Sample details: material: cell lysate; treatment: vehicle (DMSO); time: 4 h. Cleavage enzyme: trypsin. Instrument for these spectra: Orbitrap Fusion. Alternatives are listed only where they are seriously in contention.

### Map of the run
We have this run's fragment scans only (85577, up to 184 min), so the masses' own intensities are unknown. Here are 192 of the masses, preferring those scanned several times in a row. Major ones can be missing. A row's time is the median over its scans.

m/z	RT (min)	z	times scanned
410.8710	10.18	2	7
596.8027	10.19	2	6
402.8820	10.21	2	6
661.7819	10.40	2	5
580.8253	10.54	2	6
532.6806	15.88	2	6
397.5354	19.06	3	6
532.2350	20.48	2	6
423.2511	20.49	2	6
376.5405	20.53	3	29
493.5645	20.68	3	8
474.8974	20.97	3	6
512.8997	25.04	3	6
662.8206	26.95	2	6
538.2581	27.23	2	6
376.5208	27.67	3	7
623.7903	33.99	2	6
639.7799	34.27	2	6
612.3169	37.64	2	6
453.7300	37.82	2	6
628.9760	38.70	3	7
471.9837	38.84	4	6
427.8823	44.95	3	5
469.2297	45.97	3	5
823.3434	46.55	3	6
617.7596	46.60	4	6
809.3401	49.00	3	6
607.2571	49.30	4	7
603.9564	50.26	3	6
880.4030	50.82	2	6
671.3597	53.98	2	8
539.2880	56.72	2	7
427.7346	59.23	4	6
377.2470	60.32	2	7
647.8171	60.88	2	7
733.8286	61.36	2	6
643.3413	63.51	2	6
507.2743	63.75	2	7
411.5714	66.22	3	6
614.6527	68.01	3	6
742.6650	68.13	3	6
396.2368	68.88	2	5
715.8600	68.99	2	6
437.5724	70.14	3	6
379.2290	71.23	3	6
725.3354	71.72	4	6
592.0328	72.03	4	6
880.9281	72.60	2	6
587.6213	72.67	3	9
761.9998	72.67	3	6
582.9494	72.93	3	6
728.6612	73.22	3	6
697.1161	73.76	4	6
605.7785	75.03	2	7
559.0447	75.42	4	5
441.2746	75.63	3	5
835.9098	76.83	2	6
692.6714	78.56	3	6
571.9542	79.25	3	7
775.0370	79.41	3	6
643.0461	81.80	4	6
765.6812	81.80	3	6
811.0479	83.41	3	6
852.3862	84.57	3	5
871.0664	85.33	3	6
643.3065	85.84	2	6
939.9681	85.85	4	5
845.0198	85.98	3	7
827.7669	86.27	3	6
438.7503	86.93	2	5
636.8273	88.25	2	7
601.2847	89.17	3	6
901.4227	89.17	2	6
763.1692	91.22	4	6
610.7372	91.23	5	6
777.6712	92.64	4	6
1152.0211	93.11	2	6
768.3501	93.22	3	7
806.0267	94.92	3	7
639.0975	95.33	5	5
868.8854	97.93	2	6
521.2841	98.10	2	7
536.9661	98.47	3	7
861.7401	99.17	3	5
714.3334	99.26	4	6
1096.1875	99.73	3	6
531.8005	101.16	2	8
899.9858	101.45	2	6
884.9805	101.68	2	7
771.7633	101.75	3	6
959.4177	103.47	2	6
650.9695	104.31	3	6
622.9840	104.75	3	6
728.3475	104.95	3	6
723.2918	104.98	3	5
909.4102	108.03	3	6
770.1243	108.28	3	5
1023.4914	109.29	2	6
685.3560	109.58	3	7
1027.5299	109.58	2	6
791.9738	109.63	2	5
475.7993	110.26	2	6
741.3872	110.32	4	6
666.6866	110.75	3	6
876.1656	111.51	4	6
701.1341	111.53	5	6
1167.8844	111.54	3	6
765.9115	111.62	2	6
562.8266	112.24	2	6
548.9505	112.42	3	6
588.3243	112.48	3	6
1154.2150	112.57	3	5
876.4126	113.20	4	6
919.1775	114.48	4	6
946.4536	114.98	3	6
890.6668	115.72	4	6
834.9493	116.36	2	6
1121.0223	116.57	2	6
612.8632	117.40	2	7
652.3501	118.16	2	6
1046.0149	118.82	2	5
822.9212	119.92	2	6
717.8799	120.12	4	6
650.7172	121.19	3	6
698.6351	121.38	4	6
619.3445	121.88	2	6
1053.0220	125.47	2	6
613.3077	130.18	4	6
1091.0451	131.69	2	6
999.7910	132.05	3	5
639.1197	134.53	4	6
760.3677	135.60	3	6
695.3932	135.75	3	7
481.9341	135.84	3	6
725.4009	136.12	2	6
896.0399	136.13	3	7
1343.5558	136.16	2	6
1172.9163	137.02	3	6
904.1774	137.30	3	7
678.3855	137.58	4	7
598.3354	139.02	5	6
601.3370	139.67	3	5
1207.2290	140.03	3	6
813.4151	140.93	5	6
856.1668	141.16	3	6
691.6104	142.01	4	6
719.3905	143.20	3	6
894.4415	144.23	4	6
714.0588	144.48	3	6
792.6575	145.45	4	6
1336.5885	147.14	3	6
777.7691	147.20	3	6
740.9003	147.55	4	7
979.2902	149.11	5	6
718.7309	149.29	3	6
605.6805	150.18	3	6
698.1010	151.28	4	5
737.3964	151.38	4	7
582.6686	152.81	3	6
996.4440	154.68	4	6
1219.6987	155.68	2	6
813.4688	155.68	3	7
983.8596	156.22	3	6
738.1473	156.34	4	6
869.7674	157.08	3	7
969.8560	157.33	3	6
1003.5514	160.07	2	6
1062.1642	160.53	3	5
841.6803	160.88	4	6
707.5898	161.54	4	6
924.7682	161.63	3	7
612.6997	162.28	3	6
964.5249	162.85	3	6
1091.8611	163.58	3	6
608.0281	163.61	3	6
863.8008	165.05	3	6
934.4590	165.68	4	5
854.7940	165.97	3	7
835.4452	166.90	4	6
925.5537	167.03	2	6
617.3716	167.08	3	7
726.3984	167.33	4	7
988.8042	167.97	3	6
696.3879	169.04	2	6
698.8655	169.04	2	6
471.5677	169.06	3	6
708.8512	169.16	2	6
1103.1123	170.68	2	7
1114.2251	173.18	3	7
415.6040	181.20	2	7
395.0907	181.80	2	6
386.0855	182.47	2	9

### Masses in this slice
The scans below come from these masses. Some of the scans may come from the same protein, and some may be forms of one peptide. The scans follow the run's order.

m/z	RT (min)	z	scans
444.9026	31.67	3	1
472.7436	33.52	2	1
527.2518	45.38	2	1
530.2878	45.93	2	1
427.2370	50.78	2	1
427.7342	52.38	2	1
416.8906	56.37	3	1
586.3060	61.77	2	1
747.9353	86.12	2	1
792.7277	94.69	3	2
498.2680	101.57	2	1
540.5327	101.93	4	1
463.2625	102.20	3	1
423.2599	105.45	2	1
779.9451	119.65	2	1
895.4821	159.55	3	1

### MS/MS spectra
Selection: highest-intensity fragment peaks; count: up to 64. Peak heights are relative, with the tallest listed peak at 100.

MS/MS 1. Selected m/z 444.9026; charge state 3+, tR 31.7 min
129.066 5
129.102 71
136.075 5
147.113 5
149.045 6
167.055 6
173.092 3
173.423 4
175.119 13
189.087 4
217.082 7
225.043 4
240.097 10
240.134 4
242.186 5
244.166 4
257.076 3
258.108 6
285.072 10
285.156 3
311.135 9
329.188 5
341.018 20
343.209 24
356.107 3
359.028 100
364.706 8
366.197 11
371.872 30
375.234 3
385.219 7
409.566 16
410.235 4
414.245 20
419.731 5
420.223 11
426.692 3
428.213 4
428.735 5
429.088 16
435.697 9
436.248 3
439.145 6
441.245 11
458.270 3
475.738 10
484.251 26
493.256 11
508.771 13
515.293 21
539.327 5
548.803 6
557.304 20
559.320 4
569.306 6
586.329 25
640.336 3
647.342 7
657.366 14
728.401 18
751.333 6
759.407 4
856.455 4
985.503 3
Top hit: no confident match

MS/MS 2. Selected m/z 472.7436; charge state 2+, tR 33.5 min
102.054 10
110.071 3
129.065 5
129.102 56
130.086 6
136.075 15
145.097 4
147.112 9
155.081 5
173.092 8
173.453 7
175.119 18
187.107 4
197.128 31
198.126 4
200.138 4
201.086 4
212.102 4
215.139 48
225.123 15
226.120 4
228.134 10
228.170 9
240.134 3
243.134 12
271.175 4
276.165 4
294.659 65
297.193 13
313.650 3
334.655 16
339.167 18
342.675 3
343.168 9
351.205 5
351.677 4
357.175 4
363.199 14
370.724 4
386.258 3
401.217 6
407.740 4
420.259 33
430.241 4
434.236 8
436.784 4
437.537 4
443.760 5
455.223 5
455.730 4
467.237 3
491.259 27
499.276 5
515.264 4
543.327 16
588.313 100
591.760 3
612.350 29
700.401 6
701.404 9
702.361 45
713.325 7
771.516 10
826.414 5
Top hit: EINPGASTR - high
From: Aspartokinase (CLOSTASPAR_05441, C0D843, [Clostridium] asparagiforme)
Fragment annotation:
588.313 y6
294.659 y6++
215.139 a2
702.361 y7
491.259 y5
339.167 b3-H2O
175.119 y1
225.123 b2-H2O
363.199 y3
243.134 b2
228.134 int. IN
102.054 a1
343.168 y7-NH3++
434.236 y4
155.081 int. PG
129.065 int. GA
276.165 y2
226.120 int. PGA
351.677 y7++
200.138 int. IN-CO
357.175 b3
212.102 int. NP
342.675 y7-H2O++

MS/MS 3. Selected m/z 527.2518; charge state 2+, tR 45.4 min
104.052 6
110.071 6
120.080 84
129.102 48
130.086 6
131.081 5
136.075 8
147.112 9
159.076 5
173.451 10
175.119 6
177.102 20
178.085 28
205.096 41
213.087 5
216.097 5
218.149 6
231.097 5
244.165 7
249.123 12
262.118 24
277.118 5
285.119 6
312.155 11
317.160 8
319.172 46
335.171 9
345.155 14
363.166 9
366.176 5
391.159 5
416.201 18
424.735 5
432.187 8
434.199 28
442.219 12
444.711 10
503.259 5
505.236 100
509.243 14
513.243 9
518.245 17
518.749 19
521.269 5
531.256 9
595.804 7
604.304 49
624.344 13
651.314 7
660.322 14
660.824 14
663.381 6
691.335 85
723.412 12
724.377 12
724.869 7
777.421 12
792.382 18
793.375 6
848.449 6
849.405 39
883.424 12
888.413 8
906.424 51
Top hit: FGGTSVADSGR - high
From: Aspartokinase (CLOSTASPAR_05441, C0D843, [Clostridium] asparagiforme)
Fragment annotation:
505.236 y5
691.335 y7
120.080 imm(F)
906.424 y10
604.304 y6
319.172 y3
205.096 b2
849.405 y9
434.199 y4
262.118 b3
177.102 a2
518.749 precursor-H2O++ isotope
792.382 y8
416.201 y9-H2O++
518.245 precursor-H2O++
345.155 b4-H2O
444.711 y10-H2O++
363.166 b4
531.256 b6-H2O
335.171 a4
888.413 y10-H2O
432.187 b5-H2O
175.119 y1
159.076 int. GT
216.097 int. GGT
131.081 int. GT-CO

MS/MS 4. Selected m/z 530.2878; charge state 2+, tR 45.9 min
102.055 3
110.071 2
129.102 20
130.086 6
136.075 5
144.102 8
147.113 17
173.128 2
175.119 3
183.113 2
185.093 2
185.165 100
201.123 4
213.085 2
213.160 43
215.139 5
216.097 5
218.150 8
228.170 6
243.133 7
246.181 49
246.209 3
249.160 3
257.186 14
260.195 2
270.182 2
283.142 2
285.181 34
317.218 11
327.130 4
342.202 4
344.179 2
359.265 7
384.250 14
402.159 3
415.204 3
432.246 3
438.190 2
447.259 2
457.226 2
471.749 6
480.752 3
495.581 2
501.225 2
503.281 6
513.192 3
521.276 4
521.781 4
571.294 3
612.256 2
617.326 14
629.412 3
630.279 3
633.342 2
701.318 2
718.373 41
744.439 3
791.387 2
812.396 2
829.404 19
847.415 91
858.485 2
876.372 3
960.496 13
Top hit: VLETNADVAK - high
From: Aspartokinase (CLOSTASPAR_05441, C0D843, [Clostridium] asparagiforme)
Fragment annotation:
185.165 a2
847.415 y8
213.160 b2
718.373 y7
129.102 y1-H2O
829.404 y8-H2O
147.113 y1
617.326 y6
960.496 y9
317.218 y3
218.150 y2
243.133 int. LE
471.749 y9-H2O++
503.281 y5
130.086 y1-NH3
216.097 int. TN
215.139 int. LE-CO
201.123 y2-NH3
342.202 b3
402.159 int. TNAD
102.055 imm(E)
480.752 y9++
432.246 y4
415.204 y8-H2O++
344.179 int. LET

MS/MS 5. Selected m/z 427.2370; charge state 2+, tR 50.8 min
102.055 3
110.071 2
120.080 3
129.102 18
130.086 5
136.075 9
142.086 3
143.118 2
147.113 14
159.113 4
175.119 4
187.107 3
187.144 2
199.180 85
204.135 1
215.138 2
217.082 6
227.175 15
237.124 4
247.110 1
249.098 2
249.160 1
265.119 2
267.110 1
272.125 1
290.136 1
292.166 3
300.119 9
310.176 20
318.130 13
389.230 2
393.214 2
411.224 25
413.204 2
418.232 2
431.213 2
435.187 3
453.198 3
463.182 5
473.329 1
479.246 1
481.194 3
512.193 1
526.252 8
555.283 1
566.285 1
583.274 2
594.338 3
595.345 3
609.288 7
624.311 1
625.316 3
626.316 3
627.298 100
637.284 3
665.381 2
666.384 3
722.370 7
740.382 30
Top hit: IITDTYK - high
From: Aspartokinase (CLOSTASPAR_05441, C0D843, [Clostridium] asparagiforme)
Fragment annotation:
627.298 y5
199.180 a2
740.382 y6
411.224 y3
310.176 y2
129.102 y1-H2O
227.175 b2
147.113 y1
318.130 int. TDT
300.119 int. TDT-H2O
136.075 imm(Y)
526.252 y4
722.370 y6-H2O
609.288 y5-H2O
217.082 int. TD
130.086 y1-NH3
237.124 int. TY-CO
292.166 y2-H2O
481.194 int. TDTY
215.138 int. IT
265.119 int. TY
431.213 int. ITDT
393.214 y3-H2O
187.144 int. IT-CO
418.232 precursor-H2O++

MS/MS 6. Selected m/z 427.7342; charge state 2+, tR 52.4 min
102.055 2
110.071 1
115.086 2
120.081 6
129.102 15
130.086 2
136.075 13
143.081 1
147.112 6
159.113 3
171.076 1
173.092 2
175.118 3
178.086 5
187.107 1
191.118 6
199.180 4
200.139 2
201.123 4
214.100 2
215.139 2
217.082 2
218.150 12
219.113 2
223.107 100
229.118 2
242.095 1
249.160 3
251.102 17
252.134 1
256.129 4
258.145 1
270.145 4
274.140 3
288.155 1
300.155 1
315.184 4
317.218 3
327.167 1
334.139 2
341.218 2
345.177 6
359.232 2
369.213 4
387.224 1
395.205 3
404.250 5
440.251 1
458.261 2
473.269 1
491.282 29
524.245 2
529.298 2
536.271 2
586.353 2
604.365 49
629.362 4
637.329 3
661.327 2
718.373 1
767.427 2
Top hit: SYISSVAK - high
From: Aspartokinase (CLOSTASPAR_05441, C0D843, [Clostridium] asparagiforme)
Fragment annotation:
223.107 a2
604.365 y6
491.282 y5
251.102 b2
129.102 y1-H2O
136.075 imm(Y)
218.150 y2
345.177 int. SSVA
147.112 y1
404.250 y4
270.145 int. ISS-H2O
201.123 y2-NH3
256.129 int. SSV-H2O
317.218 y3
274.140 int. SSV
159.113 int. SV-CO
200.139 y2-H2O
130.086 y1-NH3
767.427 y7
586.353 y6-H2O
288.155 int. ISS
387.224 y4-NH3
473.269 y5-H2O
187.107 int. SV
258.145 int. SVA

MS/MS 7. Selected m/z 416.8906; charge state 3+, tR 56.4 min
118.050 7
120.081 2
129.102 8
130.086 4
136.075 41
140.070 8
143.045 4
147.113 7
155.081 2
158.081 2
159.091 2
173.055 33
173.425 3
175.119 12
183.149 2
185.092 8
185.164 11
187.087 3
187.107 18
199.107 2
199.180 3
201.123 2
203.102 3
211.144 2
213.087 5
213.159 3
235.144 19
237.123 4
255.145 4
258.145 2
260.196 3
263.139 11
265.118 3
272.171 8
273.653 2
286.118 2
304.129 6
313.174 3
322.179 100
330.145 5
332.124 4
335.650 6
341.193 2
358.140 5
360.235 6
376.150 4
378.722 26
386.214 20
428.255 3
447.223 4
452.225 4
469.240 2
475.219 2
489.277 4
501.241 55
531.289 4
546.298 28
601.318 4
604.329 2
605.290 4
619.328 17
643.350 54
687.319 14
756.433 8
Top hit: ETYVLPGEGKR - high
From: carbamoyl-phosphate synthase (glutamine-hydrolyzing) (CLOSTASPAR_01674, C0CXF3, [Clostridium] asparagiforme)
Fragment annotation:
322.179 y6++
643.350 y6
136.075 imm(Y)
546.298 y5
378.722 y7++
235.144 int. YV-CO
175.119 y1
263.139 int. YV
185.164 int. VL-CO
756.433 y7
360.235 y3
213.087 b2-H2O
489.277 y4
376.150 b3-H2O
237.123 int. TY-CO
428.255 y8++
203.102 a2
313.174 y6-H2O++
265.118 int. TY
213.159 int. VL
183.149 int. LP-CO
273.653 y5++
469.240 int. PGEGK
211.144 int. LP
155.081 int. PG
475.219 b4-H2O

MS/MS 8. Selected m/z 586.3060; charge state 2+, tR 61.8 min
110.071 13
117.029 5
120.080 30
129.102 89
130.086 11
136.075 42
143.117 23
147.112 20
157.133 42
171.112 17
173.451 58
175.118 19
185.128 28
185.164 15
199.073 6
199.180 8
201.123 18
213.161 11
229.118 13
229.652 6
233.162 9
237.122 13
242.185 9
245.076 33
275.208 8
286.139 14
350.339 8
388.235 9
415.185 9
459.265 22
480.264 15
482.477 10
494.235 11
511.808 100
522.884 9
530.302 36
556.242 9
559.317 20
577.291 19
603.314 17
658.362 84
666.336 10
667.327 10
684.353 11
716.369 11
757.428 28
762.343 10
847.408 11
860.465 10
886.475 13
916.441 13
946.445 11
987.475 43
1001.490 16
Top hit: GLDEVQAANVR - high
From: Metal-dependent carboxypeptidase (CLOSTASPAR_05104, C0D757, [Clostridium] asparagiforme)
Fragment annotation:
658.362 y6
530.302 y5
757.428 y7
143.117 a2
459.265 y4
577.291 precursor-H2O++
175.118 y1
171.112 b2
1001.490 y9
286.139 b3
886.475 y8
388.235 y3
415.185 b4

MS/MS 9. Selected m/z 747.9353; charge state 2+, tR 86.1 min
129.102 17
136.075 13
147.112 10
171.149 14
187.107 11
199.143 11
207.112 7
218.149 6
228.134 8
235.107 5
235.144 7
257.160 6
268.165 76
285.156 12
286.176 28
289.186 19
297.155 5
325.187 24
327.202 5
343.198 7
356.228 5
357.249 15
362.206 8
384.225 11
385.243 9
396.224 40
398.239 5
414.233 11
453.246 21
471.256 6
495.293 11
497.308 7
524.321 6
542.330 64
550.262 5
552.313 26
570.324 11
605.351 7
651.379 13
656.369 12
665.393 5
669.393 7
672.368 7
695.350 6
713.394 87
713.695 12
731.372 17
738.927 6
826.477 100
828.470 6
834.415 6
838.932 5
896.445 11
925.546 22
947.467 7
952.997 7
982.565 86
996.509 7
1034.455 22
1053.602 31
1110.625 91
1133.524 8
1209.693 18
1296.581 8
Top hit: VSVVGAGVIGNPGVAAK - high
From: Aspartokinase (CLOSTASPAR_05441, C0D843, [Clostridium] asparagiforme)
Fragment annotation:
826.477 y9
1110.625 y13
713.394 y8
982.565 y11
268.165 b3-H2O
542.330 y6
396.224 int. PGVAA
1053.602 y12
286.176 b3
552.313 b7-H2O
325.187 int. PGVA
925.546 y10
289.186 y3
1209.693 y14
129.102 y1-H2O
357.249 a4
171.149 int. VV-CO
651.379 b8-H2O
285.156 int. IGN
656.369 y7
199.143 int. VV
187.107 b2
570.324 b7
384.225 int. VIGN
495.293 b6-H2O
147.112 y1
385.243 b4
228.134 int. VGA
669.393 b8
343.198 int. SVVG
605.351 y14++
218.149 y2
738.927 precursor-H2O++
327.202 int. VVGA

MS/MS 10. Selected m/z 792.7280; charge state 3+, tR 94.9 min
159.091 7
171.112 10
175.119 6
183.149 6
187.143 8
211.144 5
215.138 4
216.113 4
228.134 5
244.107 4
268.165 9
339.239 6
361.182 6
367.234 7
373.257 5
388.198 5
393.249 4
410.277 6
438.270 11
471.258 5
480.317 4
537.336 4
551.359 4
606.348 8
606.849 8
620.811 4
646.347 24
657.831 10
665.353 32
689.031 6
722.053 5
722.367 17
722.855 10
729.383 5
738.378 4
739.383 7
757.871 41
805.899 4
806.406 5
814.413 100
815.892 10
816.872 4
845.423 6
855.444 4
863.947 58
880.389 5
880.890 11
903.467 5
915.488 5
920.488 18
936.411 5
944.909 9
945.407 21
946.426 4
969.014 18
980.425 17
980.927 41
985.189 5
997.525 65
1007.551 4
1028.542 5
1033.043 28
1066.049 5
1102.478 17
Top hit: no reliable match

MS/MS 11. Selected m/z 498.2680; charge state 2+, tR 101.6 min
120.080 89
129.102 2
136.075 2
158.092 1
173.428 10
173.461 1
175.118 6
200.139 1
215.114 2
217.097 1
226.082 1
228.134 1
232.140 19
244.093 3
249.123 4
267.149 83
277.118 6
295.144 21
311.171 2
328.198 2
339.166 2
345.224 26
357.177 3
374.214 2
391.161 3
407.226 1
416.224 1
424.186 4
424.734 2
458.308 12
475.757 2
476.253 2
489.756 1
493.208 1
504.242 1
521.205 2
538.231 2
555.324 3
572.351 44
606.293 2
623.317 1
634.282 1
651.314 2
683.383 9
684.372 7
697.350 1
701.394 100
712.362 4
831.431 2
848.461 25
Top hit: FFENIIGR - high
From: Metal-dependent carboxypeptidase (CLOSTASPAR_05104, C0D757, [Clostridium] asparagiforme)
Fragment annotation:
701.394 y6
120.080 imm(F)
267.149 a2
572.351 y5
345.224 y3
848.461 y7
295.144 b2
232.140 y2
458.308 y4
683.383 y6-H2O
684.372 y6-NH3
175.118 y1
277.118 int. FE
249.123 int. FE-CO
424.186 b3
244.093 int. EN
555.324 y5-NH3
391.161 int. FEN
357.177 int. ENI
831.431 y7-NH3
538.231 b4
339.166 int. ENI-H2O
328.198 y3-NH3
424.734 y7++
215.114 y2-NH3
651.314 b5
521.205 b4-NH3
228.134 int. NI
158.092 y1-NH3
416.224 y7-NH3++
634.282 b5-NH3
226.082 int. EN-H2O
489.756 precursor-NH3++
623.317 a5
504.242 int. FENI
200.139 int. NI-CO

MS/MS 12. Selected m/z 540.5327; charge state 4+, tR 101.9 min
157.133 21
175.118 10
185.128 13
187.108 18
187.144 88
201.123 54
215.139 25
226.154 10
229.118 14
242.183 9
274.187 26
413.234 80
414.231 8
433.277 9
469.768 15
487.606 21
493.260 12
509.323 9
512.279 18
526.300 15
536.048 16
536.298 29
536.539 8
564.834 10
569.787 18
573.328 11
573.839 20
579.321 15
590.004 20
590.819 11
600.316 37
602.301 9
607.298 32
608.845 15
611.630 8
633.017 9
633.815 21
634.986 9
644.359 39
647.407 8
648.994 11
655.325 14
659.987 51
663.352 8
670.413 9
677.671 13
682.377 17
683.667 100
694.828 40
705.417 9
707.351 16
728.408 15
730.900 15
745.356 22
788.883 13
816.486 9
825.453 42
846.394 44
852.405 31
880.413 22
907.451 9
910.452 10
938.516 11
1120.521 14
Top hit: TILKDVTGEDFDPKYYVR - fairly high
From: Metal-dependent carboxypeptidase (CLOSTASPAR_05104, C0D757, [Clostridium] asparagiforme)
Fragment annotation:
187.144 a2
413.234 y6++
694.828 y11++
600.316 y4
852.405 y14++
274.187 y2
215.139 b2
745.356 y12++
707.351 b13-H2O++
728.408 y5
648.994 y16+++
175.118 y1
670.413 b6

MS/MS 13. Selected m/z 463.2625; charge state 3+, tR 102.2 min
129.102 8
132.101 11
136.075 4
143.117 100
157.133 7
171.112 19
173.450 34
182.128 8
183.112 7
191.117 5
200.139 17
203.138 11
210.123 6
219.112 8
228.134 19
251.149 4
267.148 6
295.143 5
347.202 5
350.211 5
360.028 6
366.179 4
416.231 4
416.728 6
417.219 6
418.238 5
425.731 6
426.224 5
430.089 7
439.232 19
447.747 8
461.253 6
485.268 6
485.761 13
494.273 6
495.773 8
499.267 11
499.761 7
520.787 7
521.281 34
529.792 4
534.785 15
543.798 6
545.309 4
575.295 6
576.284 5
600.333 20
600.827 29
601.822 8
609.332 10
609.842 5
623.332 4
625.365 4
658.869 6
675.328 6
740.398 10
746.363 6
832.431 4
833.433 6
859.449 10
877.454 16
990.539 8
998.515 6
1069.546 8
Top hit: AVQVIHDKFFAI - high
From: Aspartokinase (CLOSTASPAR_05441, C0D843, [Clostridium] asparagiforme)
Fragment annotation:
143.117 a2
600.827 y10-NH3++
600.333 y10-H2O++
171.112 b2
228.134 int. VQ
439.232 y7++
200.139 int. VQ-CO
877.454 y7
203.138 y2
132.101 y1
609.332 y10++
740.398 y6
859.449 y7-H2O
990.539 y8
219.112 int. FA
495.773 y8++
494.273 int. IHDK
658.869 y11++
267.148 int. FF-CO
191.117 int. FA-CO
295.143 int. FF
350.211 y3
545.309 y9++
366.179 int. IHD
625.365 y5
251.149 int. IH

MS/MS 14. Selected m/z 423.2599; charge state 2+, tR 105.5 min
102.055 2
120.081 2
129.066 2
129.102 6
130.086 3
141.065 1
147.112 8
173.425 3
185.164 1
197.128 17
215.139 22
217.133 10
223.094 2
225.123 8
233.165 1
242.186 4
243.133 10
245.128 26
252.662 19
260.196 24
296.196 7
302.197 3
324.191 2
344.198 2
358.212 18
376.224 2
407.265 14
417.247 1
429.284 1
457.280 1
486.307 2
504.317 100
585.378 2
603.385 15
Top hit: ELVPFLK - high
From: Metal-dependent carboxypeptidase (CLOSTASPAR_05104, C0D757, [Clostridium] asparagiforme)
Fragment annotation:
504.317 y4
245.128 int. PF
260.196 y2
215.139 a2
252.662 y4++
358.212 int. PFL
197.128 int. VP
603.385 y5
407.265 y3
217.133 int. PF-CO
243.133 b2
147.112 y1
225.123 b2-H2O
129.102 y1-H2O
242.186 y2-H2O
302.197 y5++
130.086 y1-NH3
102.055 a1
344.198 int. VPF
324.191 b3-H2O
120.081 imm(F)
486.307 y4-H2O
457.280 int. LVPF

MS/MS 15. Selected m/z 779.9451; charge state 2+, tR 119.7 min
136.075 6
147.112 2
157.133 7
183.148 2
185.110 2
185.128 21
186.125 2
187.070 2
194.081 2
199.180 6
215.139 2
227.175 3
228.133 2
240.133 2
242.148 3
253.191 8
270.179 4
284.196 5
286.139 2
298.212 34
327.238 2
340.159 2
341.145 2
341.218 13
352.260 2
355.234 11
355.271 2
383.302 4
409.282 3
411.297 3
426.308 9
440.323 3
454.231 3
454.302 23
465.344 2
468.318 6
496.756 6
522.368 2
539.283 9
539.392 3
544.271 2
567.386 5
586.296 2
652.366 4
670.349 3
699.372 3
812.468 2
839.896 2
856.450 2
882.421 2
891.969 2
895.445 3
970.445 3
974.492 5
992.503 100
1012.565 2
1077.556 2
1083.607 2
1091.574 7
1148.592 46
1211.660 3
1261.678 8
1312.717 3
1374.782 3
Top hit: IALIGVPNEIGTSFK - low; else IALLGVPNEIGTSFK - low
I/L variants: identical fragment masses.
From: Aspartokinase (CLOSTASPAR_05441, C0D843, [Clostridium] asparagiforme)
Fragment annotation under the best match:
992.503 y9
1148.592 y11
298.212 b3
185.128 b2
355.234 int. ALIG
539.283 y5
1261.678 y12
1091.574 y10
157.133 a2
199.180 int. LI-CO
496.756 y9++
468.318 b5
284.196 int. LIG
974.492 y9-H2O
567.386 b6
383.302 a4
652.366 y6
270.179 int. IGV
539.392 a6
227.175 int. LI
440.323 a5
454.231 int. PNEI
895.445 y8
411.297 b4
341.145 int. PNE
147.112 y1

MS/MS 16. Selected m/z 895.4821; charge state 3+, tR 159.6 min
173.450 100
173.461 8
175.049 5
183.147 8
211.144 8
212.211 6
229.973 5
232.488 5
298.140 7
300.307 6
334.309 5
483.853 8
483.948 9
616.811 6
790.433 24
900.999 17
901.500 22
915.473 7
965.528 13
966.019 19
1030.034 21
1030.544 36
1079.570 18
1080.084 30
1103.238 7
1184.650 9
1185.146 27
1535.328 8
Top hit: unknown

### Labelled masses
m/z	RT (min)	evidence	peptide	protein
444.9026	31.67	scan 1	unknown	-
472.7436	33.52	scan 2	EINPGASTR	Aspartokinase (C0D843)
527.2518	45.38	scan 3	FGGTSVADSGR	Aspartokinase (C0D843)
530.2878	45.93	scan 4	VLETNADVAK	Aspartokinase (C0D843)
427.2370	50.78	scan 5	IITDTYK	Aspartokinase (C0D843)
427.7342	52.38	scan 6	SYISSVAK	Aspartokinase (C0D843)
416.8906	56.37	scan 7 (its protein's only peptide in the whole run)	ETYVLPGEGKR	carbamoyl-phosphate synthase (glutamine-hydrolyzing) (C0CXF3) (rests on one peptide)
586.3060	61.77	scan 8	GLDEVQAANVR	Metal-dependent carboxypeptidase (C0D757)
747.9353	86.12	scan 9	VSVVGAGVIGNPGVAAK	Aspartokinase (C0D843)
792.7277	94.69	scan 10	unknown	-
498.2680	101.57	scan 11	FFENIIGR	Metal-dependent carboxypeptidase (C0D757)
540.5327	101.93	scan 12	TILKDVTGEDFDPKYYVR	Metal-dependent carboxypeptidase (C0D757)
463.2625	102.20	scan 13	AVQVIHDKFFAI	Aspartokinase (C0D843)
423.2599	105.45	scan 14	ELVPFLK	Metal-dependent carboxypeptidase (C0D757)
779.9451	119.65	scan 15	IALIGVPNEIGTSFK (I or L uncertain)	Aspartokinase (C0D843)
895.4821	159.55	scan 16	unknown	-

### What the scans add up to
- Scans 2, 3, 4, 5, 6, 9, 13 and 15: 8 peptides of Aspartokinase (CLOSTASPAR_05441, C0D843, [Clostridium] asparagiforme). These scans cover residues 8-18, 25-31, 56-64, 250-257, 264-278, 332-358 and 392-403 of its 403 residues.
- Scans 8, 11, 12 and 14: 4 peptides of Metal-dependent carboxypeptidase (CLOSTASPAR_05104, C0D757, [Clostridium] asparagiforme). These scans cover residues 73-83, 178-184, 297-304 and 468-485 of its 499 residues.